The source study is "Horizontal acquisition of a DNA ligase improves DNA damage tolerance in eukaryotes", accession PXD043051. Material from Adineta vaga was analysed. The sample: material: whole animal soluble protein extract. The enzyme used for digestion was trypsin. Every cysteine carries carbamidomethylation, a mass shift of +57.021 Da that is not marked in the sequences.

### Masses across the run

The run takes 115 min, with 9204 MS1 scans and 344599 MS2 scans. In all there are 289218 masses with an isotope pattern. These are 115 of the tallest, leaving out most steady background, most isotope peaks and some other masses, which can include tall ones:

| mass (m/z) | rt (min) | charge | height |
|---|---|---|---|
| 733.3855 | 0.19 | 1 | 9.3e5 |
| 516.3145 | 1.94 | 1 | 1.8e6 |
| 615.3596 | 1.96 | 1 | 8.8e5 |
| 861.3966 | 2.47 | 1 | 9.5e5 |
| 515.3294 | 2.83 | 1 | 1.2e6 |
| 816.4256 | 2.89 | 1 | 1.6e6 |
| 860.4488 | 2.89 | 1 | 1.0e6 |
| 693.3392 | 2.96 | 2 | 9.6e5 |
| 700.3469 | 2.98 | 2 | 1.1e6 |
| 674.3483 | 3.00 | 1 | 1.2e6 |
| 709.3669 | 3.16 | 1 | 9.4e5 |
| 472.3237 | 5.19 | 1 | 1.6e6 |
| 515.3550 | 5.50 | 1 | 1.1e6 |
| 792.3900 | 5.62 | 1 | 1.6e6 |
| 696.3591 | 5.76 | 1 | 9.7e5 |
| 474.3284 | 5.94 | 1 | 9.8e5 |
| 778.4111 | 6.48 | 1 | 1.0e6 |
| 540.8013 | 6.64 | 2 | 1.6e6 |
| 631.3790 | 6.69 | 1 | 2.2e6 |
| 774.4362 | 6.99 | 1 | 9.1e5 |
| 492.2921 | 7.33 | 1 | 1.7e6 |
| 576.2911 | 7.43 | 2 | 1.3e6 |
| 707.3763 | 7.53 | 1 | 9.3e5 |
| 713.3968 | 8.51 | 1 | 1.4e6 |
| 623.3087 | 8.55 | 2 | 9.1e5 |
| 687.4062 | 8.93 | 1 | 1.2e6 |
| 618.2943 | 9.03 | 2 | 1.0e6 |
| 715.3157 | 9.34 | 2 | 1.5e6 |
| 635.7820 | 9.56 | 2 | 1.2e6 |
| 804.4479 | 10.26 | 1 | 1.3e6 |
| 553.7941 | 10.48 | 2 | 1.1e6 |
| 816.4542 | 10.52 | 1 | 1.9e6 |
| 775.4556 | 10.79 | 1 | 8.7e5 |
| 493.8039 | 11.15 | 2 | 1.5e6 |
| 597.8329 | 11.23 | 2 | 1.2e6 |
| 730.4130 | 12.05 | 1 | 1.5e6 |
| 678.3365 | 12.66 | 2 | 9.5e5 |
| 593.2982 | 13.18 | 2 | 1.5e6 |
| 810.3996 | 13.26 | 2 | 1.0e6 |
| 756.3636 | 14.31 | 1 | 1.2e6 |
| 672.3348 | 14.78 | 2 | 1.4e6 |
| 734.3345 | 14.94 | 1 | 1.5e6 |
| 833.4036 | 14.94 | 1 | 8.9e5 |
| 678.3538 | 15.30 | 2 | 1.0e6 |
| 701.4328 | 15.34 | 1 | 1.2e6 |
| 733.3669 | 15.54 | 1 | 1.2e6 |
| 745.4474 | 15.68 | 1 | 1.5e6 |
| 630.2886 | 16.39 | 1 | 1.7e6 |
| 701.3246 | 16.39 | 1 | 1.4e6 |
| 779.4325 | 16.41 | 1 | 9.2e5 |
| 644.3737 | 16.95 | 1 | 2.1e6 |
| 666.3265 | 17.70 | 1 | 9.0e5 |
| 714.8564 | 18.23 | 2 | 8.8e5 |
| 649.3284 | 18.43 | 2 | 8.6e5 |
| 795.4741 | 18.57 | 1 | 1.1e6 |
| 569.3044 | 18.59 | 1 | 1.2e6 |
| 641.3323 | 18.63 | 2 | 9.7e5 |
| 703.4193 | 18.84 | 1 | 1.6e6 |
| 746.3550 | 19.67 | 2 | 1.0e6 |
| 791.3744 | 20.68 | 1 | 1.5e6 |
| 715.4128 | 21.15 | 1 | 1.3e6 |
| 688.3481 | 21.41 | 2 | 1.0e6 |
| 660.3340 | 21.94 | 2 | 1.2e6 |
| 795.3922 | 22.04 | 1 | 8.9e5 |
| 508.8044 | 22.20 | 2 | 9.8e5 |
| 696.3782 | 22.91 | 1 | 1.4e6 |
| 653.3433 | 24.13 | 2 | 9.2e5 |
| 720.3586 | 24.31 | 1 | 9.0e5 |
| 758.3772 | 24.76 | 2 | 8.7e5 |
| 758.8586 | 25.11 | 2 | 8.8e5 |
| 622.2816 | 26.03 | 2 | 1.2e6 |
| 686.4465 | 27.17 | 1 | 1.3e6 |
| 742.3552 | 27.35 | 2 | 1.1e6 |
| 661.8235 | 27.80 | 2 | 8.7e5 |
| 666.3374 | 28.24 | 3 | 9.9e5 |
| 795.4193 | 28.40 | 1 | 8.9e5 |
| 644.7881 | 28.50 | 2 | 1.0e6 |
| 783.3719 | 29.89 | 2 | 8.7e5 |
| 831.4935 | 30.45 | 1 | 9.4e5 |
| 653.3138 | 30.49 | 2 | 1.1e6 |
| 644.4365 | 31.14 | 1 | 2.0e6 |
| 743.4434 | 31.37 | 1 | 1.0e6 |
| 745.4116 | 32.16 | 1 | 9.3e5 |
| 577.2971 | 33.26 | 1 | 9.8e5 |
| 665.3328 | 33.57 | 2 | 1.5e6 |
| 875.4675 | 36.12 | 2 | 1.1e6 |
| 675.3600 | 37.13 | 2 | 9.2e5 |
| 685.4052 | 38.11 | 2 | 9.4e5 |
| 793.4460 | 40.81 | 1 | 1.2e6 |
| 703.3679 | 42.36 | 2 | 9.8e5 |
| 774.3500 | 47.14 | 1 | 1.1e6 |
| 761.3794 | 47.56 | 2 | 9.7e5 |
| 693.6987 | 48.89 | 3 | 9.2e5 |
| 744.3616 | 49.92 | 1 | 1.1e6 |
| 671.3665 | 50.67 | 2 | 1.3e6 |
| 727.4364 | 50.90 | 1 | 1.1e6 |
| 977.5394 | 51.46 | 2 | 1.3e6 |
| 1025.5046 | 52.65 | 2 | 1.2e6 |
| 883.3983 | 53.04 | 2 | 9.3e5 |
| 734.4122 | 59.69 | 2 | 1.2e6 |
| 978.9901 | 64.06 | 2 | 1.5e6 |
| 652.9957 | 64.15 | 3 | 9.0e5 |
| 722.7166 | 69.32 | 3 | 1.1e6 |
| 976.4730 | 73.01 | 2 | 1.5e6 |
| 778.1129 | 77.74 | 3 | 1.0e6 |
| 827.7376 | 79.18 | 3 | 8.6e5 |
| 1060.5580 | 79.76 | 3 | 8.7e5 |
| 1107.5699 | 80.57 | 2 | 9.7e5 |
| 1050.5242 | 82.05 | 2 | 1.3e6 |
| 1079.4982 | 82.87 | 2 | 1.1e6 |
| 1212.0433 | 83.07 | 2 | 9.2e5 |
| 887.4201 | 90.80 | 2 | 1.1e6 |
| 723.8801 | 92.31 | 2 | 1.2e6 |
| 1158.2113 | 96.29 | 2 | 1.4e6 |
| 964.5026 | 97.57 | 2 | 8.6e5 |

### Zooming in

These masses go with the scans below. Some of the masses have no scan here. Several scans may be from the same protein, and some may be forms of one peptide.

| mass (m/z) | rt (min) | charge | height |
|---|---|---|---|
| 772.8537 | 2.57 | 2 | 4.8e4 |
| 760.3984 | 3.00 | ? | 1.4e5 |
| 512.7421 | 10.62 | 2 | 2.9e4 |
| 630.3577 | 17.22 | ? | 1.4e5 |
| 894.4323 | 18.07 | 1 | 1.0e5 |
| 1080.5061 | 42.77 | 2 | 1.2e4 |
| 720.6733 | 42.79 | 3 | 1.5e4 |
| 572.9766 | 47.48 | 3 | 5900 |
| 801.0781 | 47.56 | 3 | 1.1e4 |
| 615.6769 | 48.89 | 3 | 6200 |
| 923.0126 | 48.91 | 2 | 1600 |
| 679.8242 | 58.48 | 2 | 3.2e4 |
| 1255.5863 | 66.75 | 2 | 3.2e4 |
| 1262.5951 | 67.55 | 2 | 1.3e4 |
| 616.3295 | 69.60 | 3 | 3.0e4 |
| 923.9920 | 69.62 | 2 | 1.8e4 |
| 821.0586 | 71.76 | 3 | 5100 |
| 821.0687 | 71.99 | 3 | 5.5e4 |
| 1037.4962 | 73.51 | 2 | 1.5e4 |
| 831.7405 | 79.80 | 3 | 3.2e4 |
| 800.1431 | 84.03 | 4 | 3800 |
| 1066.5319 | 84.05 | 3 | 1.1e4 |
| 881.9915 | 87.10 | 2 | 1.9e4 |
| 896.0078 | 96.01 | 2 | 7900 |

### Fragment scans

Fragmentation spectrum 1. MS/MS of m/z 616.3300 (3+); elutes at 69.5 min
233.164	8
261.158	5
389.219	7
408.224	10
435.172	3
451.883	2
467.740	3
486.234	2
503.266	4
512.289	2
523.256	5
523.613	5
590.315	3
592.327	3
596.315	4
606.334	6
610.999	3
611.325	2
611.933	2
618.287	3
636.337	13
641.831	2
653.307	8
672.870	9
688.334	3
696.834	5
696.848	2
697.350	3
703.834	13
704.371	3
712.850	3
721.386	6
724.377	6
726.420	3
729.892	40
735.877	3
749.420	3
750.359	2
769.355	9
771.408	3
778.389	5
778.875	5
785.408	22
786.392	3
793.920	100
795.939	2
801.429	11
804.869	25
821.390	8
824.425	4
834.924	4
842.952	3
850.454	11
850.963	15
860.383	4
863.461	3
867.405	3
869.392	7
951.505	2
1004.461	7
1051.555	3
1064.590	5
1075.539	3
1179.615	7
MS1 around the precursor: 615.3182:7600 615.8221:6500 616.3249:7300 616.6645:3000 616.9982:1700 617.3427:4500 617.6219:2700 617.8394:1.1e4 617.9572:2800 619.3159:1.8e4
Peptide candidates:
- FIQNIRPDNILDFNK, firm
Fragment matches:
408.224	y3
523.256	y4
636.337	y5
749.420	y6
863.461	y7
1075.539	y9
672.870	y11²⁺
729.892	y12²⁺
850.454	y14²⁺
261.158	b2
389.219	b3
503.266	b4
606.334	b10²⁺
793.920	b13²⁺
721.386	y12-NH3²⁺
486.234	b4-NH3
785.408	b13-NH3²⁺
233.164	a2
850.963	y14²⁺ iso1

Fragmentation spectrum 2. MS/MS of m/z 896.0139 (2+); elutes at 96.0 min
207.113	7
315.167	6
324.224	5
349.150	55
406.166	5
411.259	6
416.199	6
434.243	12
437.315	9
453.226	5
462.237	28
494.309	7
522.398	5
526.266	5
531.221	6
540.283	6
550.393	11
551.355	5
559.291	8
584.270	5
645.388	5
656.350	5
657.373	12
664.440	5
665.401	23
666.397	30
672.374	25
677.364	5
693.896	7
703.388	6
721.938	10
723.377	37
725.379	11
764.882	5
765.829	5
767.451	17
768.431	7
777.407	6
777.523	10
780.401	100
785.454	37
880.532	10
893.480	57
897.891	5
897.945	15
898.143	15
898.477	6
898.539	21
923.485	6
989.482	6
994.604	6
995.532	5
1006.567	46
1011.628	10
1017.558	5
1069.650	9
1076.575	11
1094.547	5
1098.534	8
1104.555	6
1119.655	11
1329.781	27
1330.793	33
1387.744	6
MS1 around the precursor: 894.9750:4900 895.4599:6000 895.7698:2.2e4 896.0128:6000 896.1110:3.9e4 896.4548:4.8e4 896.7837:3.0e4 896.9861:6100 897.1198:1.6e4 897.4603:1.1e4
Peptide candidates:
- SFNLPLLLLGGGGYTIR, firm
Fragment matches:
723.377	y7
780.401	y8
893.480	y9
1006.567	y10
1119.655	y11
1329.781	y13
665.401	y13²⁺
721.938	y14²⁺
349.150	b3
462.237	b4
559.291	b5
672.374	b6
785.454	b7
898.539	b8
1011.628	b9
767.451	b7-H2O
768.431	b7-NH3
880.532	b8-H2O
994.604	b9-NH3
207.113	a2
437.315	internal-LPLL
550.393	internal-PLLLL
1330.793	y13 iso1

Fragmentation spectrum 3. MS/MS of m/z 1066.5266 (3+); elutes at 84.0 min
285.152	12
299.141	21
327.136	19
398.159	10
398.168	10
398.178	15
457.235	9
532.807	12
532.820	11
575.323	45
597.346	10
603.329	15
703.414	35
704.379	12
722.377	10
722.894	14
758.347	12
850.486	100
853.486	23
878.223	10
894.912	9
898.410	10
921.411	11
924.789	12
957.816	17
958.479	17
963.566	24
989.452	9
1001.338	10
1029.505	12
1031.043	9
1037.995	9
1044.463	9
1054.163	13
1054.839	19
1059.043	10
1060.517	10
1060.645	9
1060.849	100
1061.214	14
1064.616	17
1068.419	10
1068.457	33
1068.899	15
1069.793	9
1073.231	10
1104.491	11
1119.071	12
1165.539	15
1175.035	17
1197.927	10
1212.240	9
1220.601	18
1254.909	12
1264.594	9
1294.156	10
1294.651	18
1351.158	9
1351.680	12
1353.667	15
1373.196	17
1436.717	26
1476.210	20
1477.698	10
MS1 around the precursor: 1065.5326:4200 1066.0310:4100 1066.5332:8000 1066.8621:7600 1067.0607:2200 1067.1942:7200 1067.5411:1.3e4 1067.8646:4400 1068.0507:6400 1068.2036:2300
Peptide candidates:
- YYAVNFPLRDGIDDDSYETIFKPVMTK, firm
Fragment matches:
575.323	y5
703.414	y6
850.486	y7
963.566	y8
1064.616	y9
532.807	y9²⁺
722.377	y12²⁺
894.912	y15²⁺
1220.601	y21²⁺
1294.156	y22²⁺
1351.158	y23²⁺
327.136	b2
398.168	b3
758.347	b6
921.411	b16²⁺
1165.539	b20-H2O²⁺
299.141	a2
1060.517	prec-H2O³⁺
1060.849	prec-NH3³⁺
285.152	internal-AVN
1294.651	y22²⁺ iso1

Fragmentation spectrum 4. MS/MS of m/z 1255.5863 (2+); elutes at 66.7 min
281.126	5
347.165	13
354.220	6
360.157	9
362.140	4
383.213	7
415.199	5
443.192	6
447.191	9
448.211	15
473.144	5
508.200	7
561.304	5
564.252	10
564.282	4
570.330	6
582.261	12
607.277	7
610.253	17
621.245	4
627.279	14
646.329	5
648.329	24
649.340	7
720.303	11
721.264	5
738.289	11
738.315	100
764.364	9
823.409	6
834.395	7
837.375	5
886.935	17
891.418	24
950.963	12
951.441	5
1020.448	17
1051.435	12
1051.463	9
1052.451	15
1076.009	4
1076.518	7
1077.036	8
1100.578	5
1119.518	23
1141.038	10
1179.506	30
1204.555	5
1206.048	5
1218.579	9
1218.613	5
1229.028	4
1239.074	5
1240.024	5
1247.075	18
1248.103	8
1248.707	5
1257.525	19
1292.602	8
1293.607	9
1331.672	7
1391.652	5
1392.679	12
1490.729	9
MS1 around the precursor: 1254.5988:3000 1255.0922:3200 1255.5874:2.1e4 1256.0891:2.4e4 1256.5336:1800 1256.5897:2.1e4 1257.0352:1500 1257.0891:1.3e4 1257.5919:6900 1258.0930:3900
Peptide candidates:
- VMESYQPNAVVLQCGADSLTGDR, firm
Fragment matches:
347.165	y3
448.211	y4
561.304	y5
648.329	y6
834.395	y8
891.418	y9
1051.435	y10
1179.506	y11
1292.602	y12
1391.652	y13
1490.729	y14
886.935	y17²⁺
950.963	y18²⁺
1076.009	y20²⁺
1206.048	y22²⁺
360.157	b3
447.191	b4
610.253	b5
738.315	b6
1020.448	b9
1119.518	b10
1218.579	b11
1331.672	b12
720.303	b6-H2O
582.261	a5
1247.075	prec-NH3²⁺
508.200	internal-ESYQ
1076.518	y20²⁺ iso1
1293.607	y12 iso1

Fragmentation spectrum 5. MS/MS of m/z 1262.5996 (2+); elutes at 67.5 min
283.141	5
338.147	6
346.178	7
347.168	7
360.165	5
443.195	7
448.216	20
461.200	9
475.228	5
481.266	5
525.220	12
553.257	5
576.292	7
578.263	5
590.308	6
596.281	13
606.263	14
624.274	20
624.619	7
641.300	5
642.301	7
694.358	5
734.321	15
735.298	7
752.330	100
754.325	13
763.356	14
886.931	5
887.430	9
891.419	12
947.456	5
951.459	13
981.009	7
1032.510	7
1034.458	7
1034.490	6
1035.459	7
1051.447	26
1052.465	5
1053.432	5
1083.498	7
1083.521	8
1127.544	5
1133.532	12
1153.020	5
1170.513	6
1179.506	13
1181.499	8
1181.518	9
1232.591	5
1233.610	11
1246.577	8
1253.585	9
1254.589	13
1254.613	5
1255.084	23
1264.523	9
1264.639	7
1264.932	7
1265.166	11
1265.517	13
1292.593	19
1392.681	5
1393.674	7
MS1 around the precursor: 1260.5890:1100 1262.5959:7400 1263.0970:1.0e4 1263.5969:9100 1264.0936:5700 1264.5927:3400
Peptide candidates:
- VMETYQPNAVVLQCGADSLTGDR, firm
Fragment matches:
347.168	y3
448.216	y4
763.356	y7
891.419	y9
1051.447	y10
1179.506	y11
1292.593	y12
886.931	y17²⁺
1032.510	y19²⁺
360.165	b3
461.200	b4
624.274	b5
752.330	b6
1034.458	b9
1133.532	b10
1232.591	b11
443.195	b4-H2O
606.263	b5-H2O
734.321	b6-H2O
735.298	b6-NH3
1253.585	prec-H2O²⁺
283.141	internal-PNA
887.430	y17²⁺ iso1
1035.459	b9 iso1

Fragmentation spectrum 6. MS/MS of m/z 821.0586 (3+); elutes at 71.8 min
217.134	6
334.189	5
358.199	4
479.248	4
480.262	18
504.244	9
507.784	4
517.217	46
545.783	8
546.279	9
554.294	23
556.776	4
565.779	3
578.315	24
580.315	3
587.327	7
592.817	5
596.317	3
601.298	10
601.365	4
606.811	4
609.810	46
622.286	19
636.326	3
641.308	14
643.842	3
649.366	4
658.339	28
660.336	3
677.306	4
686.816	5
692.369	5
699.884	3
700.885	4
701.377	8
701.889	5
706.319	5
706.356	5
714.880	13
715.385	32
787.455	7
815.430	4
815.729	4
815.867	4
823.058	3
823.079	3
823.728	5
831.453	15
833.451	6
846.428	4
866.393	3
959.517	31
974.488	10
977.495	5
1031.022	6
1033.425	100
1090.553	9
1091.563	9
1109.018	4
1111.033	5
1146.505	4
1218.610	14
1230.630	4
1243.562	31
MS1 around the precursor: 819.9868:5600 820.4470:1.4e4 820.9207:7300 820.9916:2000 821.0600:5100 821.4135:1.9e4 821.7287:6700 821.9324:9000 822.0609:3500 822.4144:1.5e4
Peptide candidates:
- MLPHVPGVQMQPIPDDAMDVDR, firm
Fragment matches:
504.244	y4
706.319	y6
1033.425	y9
517.217	y9²⁺
1146.505	y10
1243.562	y11
622.286	y11²⁺
815.867	y14²⁺
1109.018	y20²⁺
479.248	b4
578.315	b5
831.453	b8
959.517	b9
480.262	b9²⁺
1090.553	b10
545.783	b10²⁺
1218.610	b11
609.810	b11²⁺
658.339	b12²⁺
714.880	b13²⁺
677.306	y12-H2O²⁺
601.298	b11-NH3²⁺
706.356	b13-NH3²⁺
217.134	a2
334.189	internal-PHV
587.327	internal-PHVPGV
641.308	internal-PGVQMQ
1091.563	b10 iso1

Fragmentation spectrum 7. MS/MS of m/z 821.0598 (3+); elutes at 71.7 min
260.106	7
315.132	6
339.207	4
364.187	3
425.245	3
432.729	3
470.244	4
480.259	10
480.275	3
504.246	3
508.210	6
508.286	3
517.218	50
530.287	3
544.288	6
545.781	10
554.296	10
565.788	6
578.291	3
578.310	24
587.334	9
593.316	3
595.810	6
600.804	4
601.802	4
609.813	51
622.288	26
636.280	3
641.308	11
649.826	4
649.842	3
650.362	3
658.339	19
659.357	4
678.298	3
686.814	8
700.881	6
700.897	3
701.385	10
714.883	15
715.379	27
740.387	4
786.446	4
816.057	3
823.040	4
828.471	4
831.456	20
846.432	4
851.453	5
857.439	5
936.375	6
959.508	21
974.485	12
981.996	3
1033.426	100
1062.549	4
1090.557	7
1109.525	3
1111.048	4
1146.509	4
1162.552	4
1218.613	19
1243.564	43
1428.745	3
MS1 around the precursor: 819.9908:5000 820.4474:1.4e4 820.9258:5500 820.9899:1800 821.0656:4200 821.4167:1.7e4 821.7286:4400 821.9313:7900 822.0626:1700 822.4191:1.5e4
Same precursor as scan 6 and at about the same time. Shared peaks include that scan's b12²⁺, b13²⁺, y4, y9, y9²⁺, y10, y11 and y11²⁺.
Peptide candidates:
- MLPHVPGVQMQPIPDDAMDVDR, good
Fragment matches:
504.246	y4
936.375	y8
1033.426	y9
517.218	y9²⁺
1146.509	y10
1243.564	y11
622.288	y11²⁺
578.310	b5
831.456	b8
959.508	b9
480.259	b9²⁺
1090.557	b10
545.781	b10²⁺
1218.613	b11
609.813	b11²⁺
658.339	b12²⁺
1428.745	b13
714.883	b13²⁺
508.210	y9-H2O²⁺
600.804	b11-H2O²⁺
649.826	b12-NH3²⁺
260.106	internal-QM
470.244	internal-MQPI
587.334	internal-PHVPGV
641.308	internal-PGVQMQ

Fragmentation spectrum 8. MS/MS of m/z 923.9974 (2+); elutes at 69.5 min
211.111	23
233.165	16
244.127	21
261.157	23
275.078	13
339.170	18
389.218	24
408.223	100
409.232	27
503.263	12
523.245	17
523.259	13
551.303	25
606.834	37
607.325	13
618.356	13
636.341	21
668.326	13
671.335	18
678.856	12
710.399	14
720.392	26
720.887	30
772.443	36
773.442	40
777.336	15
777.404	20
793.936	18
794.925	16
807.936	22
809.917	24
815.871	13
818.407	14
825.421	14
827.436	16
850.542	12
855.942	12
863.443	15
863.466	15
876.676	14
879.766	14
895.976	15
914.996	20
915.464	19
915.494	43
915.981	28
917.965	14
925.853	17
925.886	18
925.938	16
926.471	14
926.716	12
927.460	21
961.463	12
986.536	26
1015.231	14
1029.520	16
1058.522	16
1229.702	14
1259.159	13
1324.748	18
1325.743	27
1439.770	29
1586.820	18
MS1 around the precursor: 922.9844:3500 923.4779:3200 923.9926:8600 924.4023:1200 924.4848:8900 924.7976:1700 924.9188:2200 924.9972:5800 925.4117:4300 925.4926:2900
The same neutral mass as scan 1, in a different charge state and at about the same time. Shared peaks include scan 1's b2, b3, b4, y3, y4, y5 and y7.
Peptide candidates:
- FIQNIRPDNILDFNK, firm
Fragment matches:
408.223	y3
523.245	y4
636.341	y5
863.466	y7
261.157	b2
389.218	b3
503.263	b4
772.443	b6
1324.748	b11
1439.770	b12
720.392	b12²⁺
1586.820	b13
244.127	y2-NH3
961.463	y8-NH3
1058.522	y9-NH3
607.325	y10-H2O²⁺
720.887	y12-H2O²⁺
233.165	a2
914.996	prec-H2O²⁺
915.494	prec-NH3²⁺
668.326	internal-PDNILD
1325.743	b11 iso1

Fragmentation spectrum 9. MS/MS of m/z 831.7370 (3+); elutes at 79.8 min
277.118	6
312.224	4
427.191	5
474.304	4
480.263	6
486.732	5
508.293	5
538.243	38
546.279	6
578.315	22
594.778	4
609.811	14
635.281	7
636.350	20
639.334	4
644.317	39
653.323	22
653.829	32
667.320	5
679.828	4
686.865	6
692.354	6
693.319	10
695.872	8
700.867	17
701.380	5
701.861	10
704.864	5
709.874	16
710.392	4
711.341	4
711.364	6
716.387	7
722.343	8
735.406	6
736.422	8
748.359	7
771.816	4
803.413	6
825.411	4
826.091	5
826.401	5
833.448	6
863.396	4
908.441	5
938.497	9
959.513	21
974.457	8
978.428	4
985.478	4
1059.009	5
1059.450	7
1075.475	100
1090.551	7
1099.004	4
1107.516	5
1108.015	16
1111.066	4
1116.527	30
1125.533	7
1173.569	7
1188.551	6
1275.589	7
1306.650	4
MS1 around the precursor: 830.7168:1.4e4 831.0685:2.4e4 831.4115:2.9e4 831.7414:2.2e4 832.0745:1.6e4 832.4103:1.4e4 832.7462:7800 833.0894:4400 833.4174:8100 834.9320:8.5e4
Peptide candidates: unknown

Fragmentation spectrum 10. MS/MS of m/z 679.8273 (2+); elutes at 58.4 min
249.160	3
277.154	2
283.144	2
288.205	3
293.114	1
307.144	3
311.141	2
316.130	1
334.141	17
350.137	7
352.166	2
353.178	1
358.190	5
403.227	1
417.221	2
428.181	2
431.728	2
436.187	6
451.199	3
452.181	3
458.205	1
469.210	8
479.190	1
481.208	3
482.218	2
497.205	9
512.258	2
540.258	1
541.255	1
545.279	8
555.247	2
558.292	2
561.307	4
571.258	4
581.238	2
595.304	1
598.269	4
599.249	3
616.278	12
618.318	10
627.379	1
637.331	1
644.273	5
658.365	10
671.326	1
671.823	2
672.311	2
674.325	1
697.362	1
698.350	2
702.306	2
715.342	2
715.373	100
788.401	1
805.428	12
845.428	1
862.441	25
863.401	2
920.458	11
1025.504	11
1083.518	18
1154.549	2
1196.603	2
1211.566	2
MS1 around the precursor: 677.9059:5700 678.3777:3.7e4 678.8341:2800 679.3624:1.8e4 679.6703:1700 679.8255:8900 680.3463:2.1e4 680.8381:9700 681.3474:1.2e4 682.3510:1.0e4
Peptide candidates:
- FGEYFPGTGDLR, firm
Fragment matches:
288.205	y2
403.227	y3
561.307	y5
618.318	y6
715.373	y7
358.190	y7²⁺
862.441	y8
431.728	y8²⁺
1025.504	y9
1154.549	y10
1211.566	y11
334.141	b3
497.205	b4
644.273	b5
697.362	y7-H2O
698.350	y7-NH3
845.428	y8-NH3
316.130	b3-H2O
479.190	b4-H2O
469.210	a4
616.278	a5
283.144	internal-YF-CO
293.114	internal-EY
311.141	internal-YF
350.137	internal-GEY
428.181	internal-PGTGD

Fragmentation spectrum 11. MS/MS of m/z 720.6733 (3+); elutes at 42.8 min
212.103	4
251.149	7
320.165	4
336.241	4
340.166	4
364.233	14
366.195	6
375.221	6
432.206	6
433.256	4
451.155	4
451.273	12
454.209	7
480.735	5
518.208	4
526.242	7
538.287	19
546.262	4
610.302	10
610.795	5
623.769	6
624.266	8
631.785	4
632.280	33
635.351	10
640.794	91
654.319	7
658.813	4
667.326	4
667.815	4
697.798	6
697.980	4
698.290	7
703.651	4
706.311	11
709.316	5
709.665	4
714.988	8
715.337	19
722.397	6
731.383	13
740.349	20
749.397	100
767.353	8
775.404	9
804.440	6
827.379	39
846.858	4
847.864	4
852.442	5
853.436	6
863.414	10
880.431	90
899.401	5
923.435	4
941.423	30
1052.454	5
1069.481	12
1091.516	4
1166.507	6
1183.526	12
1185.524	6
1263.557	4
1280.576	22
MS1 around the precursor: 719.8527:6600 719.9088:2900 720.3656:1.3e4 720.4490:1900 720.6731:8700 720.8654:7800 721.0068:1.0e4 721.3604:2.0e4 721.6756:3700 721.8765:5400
Peptide candidates:
- LHISPSNMPNQNSSDYLDK, firm
Fragment matches:
375.221	y3
538.287	y4
740.349	y6
827.379	y7
941.423	y8
1069.481	y9
1183.526	y10
1280.576	y11
640.794	y11²⁺
706.311	y12²⁺
251.149	b2
364.233	b3
451.273	b4
635.351	b6
749.397	b7
880.431	b8
1091.516	b10
546.262	b10²⁺
610.302	b11²⁺
667.326	b12²⁺
1052.454	y9-NH3
526.242	y9-H2O²⁺
1166.507	y10-NH3
1263.557	y11-NH3
631.785	y11-H2O²⁺
632.280	y11-NH3²⁺
697.798	y12-NH3²⁺
846.858	y15-NH3²⁺
433.256	b4-H2O
731.383	b7-H2O
366.195	b7-H2O²⁺
863.414	b8-NH3
432.206	b8-NH3²⁺
480.735	b9-NH3²⁺
658.813	b12-NH3²⁺
336.241	a3
852.442	a8
714.988	prec-NH3³⁺
212.103	internal-PN

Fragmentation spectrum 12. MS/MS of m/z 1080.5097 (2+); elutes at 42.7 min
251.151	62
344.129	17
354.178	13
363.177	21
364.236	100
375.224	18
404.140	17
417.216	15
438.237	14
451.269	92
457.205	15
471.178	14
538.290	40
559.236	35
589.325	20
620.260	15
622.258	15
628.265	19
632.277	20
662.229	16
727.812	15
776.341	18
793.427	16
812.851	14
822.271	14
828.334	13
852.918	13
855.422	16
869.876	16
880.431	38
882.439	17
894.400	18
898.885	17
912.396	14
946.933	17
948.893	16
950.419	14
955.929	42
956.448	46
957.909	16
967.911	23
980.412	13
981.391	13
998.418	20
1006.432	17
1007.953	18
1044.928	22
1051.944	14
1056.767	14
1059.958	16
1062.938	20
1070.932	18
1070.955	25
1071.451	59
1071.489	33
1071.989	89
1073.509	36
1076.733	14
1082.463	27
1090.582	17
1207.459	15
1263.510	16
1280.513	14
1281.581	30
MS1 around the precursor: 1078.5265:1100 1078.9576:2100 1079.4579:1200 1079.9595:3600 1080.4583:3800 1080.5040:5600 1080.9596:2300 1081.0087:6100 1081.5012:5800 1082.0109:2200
The same neutral mass as scan 11, in a different charge state and at about the same time. The peaks in common include scan 11's b2, b3, b4, b8, y3 and y4.
Peptide candidates:
- LHISPSNMPNQNSSDYLDK, good
Fragment matches:
375.224	y3
538.290	y4
898.885	y16²⁺
251.151	b2
364.236	b3
451.269	b4
880.431	b8
632.277	y11-NH3²⁺
946.933	y17-NH3²⁺
1073.509	b10-H2O
1071.489	prec-H2O²⁺
1071.989	prec-NH3²⁺
404.140	internal-NSSD
628.265	internal-PNQNSS

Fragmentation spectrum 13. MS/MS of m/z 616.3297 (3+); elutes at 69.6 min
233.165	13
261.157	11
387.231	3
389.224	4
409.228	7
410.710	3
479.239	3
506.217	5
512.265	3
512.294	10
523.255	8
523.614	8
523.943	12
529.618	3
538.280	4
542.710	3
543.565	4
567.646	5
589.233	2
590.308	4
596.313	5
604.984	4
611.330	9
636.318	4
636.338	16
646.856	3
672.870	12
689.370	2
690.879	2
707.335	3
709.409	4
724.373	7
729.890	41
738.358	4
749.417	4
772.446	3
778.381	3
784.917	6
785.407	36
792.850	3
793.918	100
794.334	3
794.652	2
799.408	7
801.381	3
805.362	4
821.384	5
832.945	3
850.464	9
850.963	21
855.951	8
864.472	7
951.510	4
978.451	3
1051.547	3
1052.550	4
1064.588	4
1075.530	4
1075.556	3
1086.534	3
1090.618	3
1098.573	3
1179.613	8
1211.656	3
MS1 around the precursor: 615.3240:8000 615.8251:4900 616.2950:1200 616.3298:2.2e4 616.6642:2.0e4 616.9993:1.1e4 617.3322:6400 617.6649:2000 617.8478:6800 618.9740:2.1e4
Same precursor as scan 1 and at about the same time. The peaks in common include that scan's b13²⁺, y4, y5, y6, y9, y11²⁺, y12²⁺ and y14²⁺.
Peptide candidates:
- FIQNIRPDNILDFNK, firm
Fragment matches:
523.255	y4
636.338	y5
749.417	y6
1075.530	y9
538.280	y9²⁺
672.870	y11²⁺
729.890	y12²⁺
529.618	y13³⁺
850.464	y14²⁺
261.157	b2
389.224	b3
772.446	b6
1098.573	b9
1211.656	b10
793.918	b13²⁺
506.217	y4-NH3
784.917	b13-H2O²⁺
785.407	b13-NH3²⁺
233.165	a2
512.294	internal-QNIR

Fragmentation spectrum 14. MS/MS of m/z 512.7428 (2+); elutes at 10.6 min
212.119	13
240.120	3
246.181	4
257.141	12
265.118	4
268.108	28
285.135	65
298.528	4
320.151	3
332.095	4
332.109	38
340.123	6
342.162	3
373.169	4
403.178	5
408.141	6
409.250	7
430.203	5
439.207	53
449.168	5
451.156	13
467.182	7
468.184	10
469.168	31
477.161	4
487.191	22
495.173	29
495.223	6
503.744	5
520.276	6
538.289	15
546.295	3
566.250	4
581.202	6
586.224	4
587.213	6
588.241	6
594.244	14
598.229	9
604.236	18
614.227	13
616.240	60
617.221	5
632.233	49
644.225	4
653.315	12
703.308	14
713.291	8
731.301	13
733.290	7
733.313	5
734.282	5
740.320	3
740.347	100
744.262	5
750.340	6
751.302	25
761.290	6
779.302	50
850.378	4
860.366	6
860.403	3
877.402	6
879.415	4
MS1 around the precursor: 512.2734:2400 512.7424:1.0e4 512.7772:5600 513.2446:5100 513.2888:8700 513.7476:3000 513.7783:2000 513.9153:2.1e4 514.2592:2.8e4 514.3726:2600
Peptide candidates:
- FHSDEYVK, firm
Fragment matches:
246.181	y2
409.250	y3
538.289	y4
653.315	y5
740.347	y6
877.402	y7
439.207	y7²⁺
285.135	b2
487.191	b4
616.240	b5
779.302	b6
520.276	y4-H2O
430.203	y7-H2O²⁺
598.229	b5-H2O
761.290	b6-H2O
860.366	b7-H2O
257.141	a2
588.241	a5
751.302	a6
332.109	internal-SDE
340.123	internal-HSD
408.141	internal-DEY
469.168	internal-HSDE
495.173	internal-SDEY

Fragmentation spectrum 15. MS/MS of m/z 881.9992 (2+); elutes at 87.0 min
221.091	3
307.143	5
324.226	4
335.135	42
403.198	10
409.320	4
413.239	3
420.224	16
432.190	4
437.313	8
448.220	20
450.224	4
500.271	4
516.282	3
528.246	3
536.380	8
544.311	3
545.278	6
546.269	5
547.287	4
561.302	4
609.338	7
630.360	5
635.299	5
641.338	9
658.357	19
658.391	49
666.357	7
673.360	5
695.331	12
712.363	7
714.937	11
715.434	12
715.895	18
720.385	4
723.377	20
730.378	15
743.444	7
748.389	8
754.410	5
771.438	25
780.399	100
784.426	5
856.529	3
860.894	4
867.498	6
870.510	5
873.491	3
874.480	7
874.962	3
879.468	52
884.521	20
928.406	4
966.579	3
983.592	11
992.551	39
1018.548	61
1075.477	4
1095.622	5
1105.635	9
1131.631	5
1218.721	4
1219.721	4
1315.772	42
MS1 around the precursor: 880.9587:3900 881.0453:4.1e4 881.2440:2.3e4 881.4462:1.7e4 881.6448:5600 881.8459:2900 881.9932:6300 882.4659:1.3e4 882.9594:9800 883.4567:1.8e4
Peptide candidates:
- GYNLPLLLVGGGGYTIR, firm
Fragment matches:
609.338	y5
666.357	y6
723.377	y7
780.399	y8
879.468	y9
992.551	y10
1105.635	y11
1218.721	y12
1315.772	y13
658.391	y13²⁺
714.937	y14²⁺
221.091	b2
335.135	b3
448.220	b4
545.278	b5
658.357	b6
771.438	b7
884.521	b8
983.592	b9
544.311	y11-H2O²⁺
528.246	b5-NH3
754.410	b7-NH3
867.498	b8-NH3
307.143	a3
420.224	a4
630.360	a6
743.444	a7
856.529	a8
873.491	prec-NH3²⁺
324.226	internal-LPL
437.313	internal-LPLL
536.380	internal-PLLLV
715.434	y14²⁺ iso1
1219.721	y12 iso1

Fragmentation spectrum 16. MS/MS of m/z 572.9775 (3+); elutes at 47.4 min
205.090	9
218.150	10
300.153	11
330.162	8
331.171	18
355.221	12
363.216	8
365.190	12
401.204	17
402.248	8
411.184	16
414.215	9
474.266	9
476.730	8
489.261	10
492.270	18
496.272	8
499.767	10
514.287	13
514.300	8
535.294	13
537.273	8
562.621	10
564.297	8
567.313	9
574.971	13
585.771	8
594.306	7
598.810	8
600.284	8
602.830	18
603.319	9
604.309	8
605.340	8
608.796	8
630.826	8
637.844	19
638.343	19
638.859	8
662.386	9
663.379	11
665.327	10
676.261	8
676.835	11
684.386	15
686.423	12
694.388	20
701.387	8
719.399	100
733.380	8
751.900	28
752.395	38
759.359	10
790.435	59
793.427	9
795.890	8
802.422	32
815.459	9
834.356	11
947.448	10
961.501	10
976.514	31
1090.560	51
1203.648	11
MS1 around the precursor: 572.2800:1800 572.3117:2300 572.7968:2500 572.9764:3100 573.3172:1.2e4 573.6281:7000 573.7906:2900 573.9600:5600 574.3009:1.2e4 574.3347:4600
Peptide candidates:
- LTDIAINWAGGLHHAK, firm
Fragment matches:
218.150	y2
492.270	y4
662.386	y6
719.399	y7
790.435	y8
976.514	y9
1090.560	y10
1203.648	y11
637.844	y12²⁺
694.388	y13²⁺
751.900	y14²⁺
802.422	y15²⁺
330.162	b3
514.287	b5
537.273	y10-NH3²⁺
793.427	y15-H2O²⁺
496.272	b5-H2O
401.204	internal-TDIA
414.215	internal-INW
638.343	y12²⁺ iso1
752.395	y14²⁺ iso1

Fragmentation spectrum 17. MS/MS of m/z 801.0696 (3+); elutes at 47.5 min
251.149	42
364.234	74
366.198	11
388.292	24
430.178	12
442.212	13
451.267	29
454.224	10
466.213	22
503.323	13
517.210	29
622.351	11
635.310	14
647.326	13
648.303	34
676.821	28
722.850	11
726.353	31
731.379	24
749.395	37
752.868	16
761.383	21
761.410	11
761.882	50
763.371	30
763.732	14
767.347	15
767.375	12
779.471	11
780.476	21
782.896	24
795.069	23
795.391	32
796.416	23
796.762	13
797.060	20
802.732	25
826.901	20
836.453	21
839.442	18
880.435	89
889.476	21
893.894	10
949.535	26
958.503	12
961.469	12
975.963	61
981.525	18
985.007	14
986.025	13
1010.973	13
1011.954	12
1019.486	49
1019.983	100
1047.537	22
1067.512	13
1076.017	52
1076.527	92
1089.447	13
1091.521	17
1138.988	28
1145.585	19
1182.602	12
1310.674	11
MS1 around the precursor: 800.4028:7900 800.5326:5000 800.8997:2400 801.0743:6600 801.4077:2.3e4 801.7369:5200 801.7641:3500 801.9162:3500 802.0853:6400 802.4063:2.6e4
Against scan 12, this peptide measures about 241.18 Da heavier. The peaks in common include that scan's b2, b3, b4 and b8. Shifted by that mass, divided by the ion's charge: scan 12's y4 to 779.471 (y6 here), y16²⁺ to 1019.486 (y18²⁺ here).
Peptide candidates:
- LHISPSNMPNQNSSDYLDKIK, firm
Fragment matches:
388.292	y3
503.323	y4
779.471	y6
981.525	y8
1182.602	y10
1310.674	y11
761.383	y13²⁺
826.901	y14²⁺
975.963	y17²⁺
1019.486	y18²⁺
1076.017	y19²⁺
763.371	y20³⁺
251.149	b2
364.234	b3
451.267	b4
749.395	b7
880.435	b8
1091.521	b10
647.326	y11-NH3²⁺
752.868	y13-NH3²⁺
1010.973	y18-NH3²⁺
1067.512	y19-NH3²⁺
731.379	b7-H2O
366.198	b7-H2O²⁺
795.069	prec-H2O³⁺
795.391	prec-NH3³⁺
430.178	internal-PSNM
1019.983	y18²⁺ iso1
1076.527	y19²⁺ iso1

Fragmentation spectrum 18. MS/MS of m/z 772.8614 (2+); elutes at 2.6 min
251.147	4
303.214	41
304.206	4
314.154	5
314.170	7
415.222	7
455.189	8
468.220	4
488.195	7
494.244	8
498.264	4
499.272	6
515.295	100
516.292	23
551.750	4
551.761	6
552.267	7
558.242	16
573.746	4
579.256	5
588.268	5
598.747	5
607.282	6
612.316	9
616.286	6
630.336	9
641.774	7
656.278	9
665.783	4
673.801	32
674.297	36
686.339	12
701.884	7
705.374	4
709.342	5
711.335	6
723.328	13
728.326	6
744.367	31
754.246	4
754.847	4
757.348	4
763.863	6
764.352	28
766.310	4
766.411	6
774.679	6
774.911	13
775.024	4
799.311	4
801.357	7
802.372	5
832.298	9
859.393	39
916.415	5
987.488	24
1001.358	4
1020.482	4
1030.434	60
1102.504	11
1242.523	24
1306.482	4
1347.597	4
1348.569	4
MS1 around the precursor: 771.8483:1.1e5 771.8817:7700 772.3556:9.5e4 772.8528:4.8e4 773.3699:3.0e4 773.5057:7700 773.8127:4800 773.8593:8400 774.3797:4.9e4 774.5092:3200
Peptide candidates:
- VVDEDKDNDPDKR, firm
Fragment matches:
303.214	y2
515.295	y4
744.367	y6
859.393	y7
987.488	y8
494.244	y8²⁺
1102.504	y9
551.761	y9²⁺
616.286	y10²⁺
673.801	y11²⁺
723.328	y12²⁺
314.170	b3
558.242	b5
686.339	b6
801.357	b7
1030.434	b9
1242.523	b11
498.264	y4-NH3
612.316	y5-H2O
607.282	y10-H2O²⁺
763.863	prec-H2O²⁺
764.352	prec-NH3²⁺
552.267	y9²⁺ iso1
674.297	y11²⁺ iso1

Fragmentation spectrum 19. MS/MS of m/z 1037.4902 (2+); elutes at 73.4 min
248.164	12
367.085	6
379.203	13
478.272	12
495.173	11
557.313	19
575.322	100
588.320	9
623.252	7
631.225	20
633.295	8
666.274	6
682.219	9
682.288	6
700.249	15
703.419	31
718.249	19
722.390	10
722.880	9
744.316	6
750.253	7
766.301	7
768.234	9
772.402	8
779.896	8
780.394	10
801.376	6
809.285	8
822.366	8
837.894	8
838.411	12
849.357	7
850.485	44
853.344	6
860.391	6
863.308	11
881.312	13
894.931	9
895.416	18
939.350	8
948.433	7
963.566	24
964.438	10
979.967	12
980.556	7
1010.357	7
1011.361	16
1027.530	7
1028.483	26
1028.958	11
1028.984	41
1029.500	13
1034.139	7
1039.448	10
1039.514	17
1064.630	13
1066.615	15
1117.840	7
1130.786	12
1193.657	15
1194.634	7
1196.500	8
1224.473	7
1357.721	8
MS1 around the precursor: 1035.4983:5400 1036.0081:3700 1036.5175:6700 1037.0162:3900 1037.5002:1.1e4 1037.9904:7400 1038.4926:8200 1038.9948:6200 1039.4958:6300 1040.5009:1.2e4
Compared with scan 3, the neutral mass is about 1123.59 Da lighter. The peaks in common include scan 3's y5, y6, y7, y8, y9, y12²⁺ and y15²⁺.
Peptide candidates:
- DGIDDDSYETIFKPVMTK, firm
Fragment matches:
248.164	y2
379.203	y3
478.272	y4
575.322	y5
703.419	y6
850.485	y7
963.566	y8
1064.630	y9
1193.657	y10
722.390	y12²⁺
779.896	y13²⁺
894.931	y15²⁺
979.967	y17²⁺
631.225	b6
718.249	b7
881.312	b8
1010.357	b9
1224.473	b11
964.438	b17²⁺
557.313	y5-H2O
588.320	y10-H2O²⁺
700.249	b7-H2O
863.308	b8-H2O
1196.500	a11
1028.483	prec-H2O²⁺
1028.984	prec-NH3²⁺
495.173	internal-DSYE
780.394	y13²⁺ iso1

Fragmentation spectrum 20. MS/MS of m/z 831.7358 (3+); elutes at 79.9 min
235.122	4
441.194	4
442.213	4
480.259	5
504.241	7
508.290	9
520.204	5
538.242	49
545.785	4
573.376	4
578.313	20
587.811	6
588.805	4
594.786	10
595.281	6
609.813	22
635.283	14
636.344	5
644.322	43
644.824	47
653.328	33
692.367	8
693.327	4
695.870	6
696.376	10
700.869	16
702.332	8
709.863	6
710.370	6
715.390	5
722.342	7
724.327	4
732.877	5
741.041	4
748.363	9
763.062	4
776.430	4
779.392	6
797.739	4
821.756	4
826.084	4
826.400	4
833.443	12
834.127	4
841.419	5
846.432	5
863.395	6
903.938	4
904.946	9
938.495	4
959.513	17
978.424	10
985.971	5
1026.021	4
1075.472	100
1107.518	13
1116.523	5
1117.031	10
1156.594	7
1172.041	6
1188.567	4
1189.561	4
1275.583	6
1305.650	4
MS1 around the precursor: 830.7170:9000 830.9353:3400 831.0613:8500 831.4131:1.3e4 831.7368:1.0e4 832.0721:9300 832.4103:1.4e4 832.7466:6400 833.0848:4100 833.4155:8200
Peptide candidates: not identified

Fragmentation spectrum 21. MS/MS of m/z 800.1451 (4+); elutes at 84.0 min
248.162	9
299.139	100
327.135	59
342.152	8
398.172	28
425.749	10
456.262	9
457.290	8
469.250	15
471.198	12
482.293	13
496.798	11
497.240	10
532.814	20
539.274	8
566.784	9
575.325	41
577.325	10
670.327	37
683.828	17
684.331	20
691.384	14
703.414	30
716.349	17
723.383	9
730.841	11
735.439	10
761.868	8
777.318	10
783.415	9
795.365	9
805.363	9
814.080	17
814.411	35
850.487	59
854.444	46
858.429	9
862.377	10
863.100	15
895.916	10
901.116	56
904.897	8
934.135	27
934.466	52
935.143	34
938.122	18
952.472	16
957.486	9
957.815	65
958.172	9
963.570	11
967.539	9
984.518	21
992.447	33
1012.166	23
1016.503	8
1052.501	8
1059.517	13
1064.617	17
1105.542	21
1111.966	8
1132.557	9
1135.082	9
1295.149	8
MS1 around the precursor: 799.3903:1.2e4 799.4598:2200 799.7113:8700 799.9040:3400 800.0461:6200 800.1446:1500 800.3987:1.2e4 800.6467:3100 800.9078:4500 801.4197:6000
The same neutral mass as scan 3, at another charge and at about the same time. The peaks in common include scan 3's b2, b3, y5, y6, y7, y8, y9 and y9²⁺.
Peptide candidates:
- YYAVNFPLRDGIDDDSYETIFKPVMTK, good
Fragment matches:
248.162	y2
575.325	y5
703.414	y6
850.487	y7
425.749	y7²⁺
963.570	y8
482.293	y8²⁺
1064.617	y9
532.814	y9²⁺
814.080	y21³⁺
863.100	y22³⁺
901.116	y23³⁺
934.135	y24³⁺
957.815	y25³⁺
1012.166	y26³⁺
327.135	b2
398.172	b3
497.240	b4
299.139	a2
456.262	internal-KPVM
814.411	y21³⁺ iso1
934.466	y24³⁺ iso1

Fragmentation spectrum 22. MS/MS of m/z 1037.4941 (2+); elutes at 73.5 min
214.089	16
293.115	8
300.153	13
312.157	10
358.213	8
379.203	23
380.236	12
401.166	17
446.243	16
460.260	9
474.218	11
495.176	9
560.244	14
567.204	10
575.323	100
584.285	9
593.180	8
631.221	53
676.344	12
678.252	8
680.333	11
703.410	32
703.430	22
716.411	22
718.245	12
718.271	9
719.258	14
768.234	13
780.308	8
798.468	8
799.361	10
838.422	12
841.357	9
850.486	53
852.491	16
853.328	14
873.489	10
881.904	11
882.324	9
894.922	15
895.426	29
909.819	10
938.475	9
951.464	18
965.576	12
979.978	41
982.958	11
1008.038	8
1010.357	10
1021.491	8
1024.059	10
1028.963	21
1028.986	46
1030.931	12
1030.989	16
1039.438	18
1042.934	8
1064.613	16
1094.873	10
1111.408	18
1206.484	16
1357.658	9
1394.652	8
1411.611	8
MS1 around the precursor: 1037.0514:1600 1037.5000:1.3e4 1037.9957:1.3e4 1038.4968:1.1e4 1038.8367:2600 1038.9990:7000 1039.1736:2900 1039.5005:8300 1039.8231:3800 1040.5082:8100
The same precursor as scan 19 and at about the same time. Shared peaks include that scan's b9, y3, y5, y6, y7, y9, y15²⁺ and y17²⁺.
Peptide candidates:
- DGIDDDSYETIFKPVMTK, firm
Fragment matches:
379.203	y3
575.323	y5
703.410	y6
850.486	y7
1064.613	y9
894.922	y15²⁺
951.464	y16²⁺
979.978	y17²⁺
401.166	b4
631.221	b6
718.245	b7
1010.357	b9
1111.408	b10
460.260	y4-H2O
1206.484	b11-H2O
1028.986	prec-NH3²⁺
293.115	internal-YE
495.176	internal-DSYE
895.426	y15²⁺ iso1

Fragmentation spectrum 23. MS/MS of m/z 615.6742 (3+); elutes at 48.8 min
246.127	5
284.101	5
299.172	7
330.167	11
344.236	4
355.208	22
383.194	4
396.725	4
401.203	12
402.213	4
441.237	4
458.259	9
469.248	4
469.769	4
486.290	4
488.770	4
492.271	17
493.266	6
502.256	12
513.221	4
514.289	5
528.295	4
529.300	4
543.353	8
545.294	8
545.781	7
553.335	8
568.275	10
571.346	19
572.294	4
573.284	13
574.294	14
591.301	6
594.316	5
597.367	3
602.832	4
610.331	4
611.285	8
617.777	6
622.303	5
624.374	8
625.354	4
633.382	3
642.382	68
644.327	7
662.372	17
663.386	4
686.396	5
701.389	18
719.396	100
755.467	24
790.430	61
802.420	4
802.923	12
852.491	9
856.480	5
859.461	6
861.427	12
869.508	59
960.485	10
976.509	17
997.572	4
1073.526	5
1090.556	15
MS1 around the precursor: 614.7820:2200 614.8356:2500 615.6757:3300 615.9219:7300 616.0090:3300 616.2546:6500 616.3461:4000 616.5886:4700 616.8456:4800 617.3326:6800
Compared with scan 16, the neutral mass is about 128.09 Da heavier. Shared peaks include that scan's y4, y6, y7, y8, y9, y10 and y15²⁺. Shifted by that mass: scan 16's b3 to 458.259 (b4 here), b5 to 642.382 (b6 here).
Peptide candidates:
- KLTDIAINWAGGLHHAK, firm
Fragment matches:
355.208	y3
492.271	y4
662.372	y6
719.396	y7
790.430	y8
976.509	y9
1090.556	y10
545.781	y10²⁺
802.420	y15²⁺
458.259	b4
571.346	b5
642.382	b6
755.467	b7
869.508	b8
528.295	b9²⁺
1073.526	y10-NH3
441.237	b4-NH3
553.335	b5-H2O
624.374	b6-H2O
625.354	b6-NH3
543.353	a5
299.172	internal-AIN
330.167	internal-LTD
401.203	internal-TDIA

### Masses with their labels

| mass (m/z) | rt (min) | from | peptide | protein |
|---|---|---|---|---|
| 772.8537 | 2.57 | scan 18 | VVDEDKDNDPDKR | Histone deacetylase (A0A814GAN2) |
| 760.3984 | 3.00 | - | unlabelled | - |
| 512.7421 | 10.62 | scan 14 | FHSDEYVK | Histone deacetylase (A0A814GAN2) |
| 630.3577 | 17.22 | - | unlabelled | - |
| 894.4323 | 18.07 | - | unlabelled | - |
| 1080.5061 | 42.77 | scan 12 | LHISPSNMPNQNSSDYLDK | Histone deacetylase (A0A814GAN2) |
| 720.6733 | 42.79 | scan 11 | LHISPSNMPNQNSSDYLDK | Histone deacetylase (A0A814GAN2) |
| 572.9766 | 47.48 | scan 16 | LTDIAINWAGGLHHAK | Histone deacetylase (A0A814GAN2) |
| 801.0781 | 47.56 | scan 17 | LHISPSNMPNQNSSDYLDKIK | Histone deacetylase (A0A814GAN2) |
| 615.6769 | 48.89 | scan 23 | KLTDIAINWAGGLHHAK | Histone deacetylase (A0A814GAN2) |
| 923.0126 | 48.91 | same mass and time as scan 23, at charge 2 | KLTDIAINWAGGLHHAK | Histone deacetylase (A0A814GAN2) |
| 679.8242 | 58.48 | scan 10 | FGEYFPGTGDLR | Histone deacetylase (A0A814GAN2) |
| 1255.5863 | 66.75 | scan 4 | VMESYQPNAVVLQCGADSLTGDR | Histone deacetylase (A0A814GAN2) |
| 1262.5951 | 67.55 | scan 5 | VMETYQPNAVVLQCGADSLTGDR | a variant or close relative of Histone deacetylase (A0A814GAN2) |
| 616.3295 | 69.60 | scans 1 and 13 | FIQNIRPDNILDFNK | Histone deacetylase (A0A814GAN2) |
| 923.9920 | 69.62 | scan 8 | FIQNIRPDNILDFNK | Histone deacetylase (A0A814GAN2) |
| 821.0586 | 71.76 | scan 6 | MLPHVPGVQMQPIPDDAMDVDR | Histone deacetylase (A0A814GAN2) |
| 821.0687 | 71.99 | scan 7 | MLPHVPGVQMQPIPDDAMDVDR | Histone deacetylase (A0A814GAN2) |
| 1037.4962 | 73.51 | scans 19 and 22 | DGIDDDSYETIFKPVMTK | a variant or close relative of Histone deacetylase (A0A814GAN2) |
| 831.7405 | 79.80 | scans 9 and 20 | unlabelled | - |
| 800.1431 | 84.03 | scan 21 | YYAVNFPLRDGIDDDSYETIFKPVMTK | a variant or close relative of Histone deacetylase (A0A814GAN2) |
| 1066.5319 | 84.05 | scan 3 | YYAVNFPLRDGIDDDSYETIFKPVMTK | a variant or close relative of Histone deacetylase (A0A814GAN2) |
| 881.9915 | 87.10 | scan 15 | GYNLPLLLVGGGGYTIR | Histone deacetylase (A0A814GAN2) |
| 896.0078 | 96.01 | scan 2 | SFNLPLLLLGGGGYTIR | a variant or close relative of Histone deacetylase (A0A814GAN2) |

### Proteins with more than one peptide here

- Scans 1, 2, 3, 4, 5, 6, 7, 8, 10, 11, 12, 13, 14, 15, 16, 17, 18, 19, 21, 22 and 23: 15 peptides of Histone deacetylase (EDS130_LOCUS14420, A0A814GAN2, Adineta ricciae) or of its close relatives.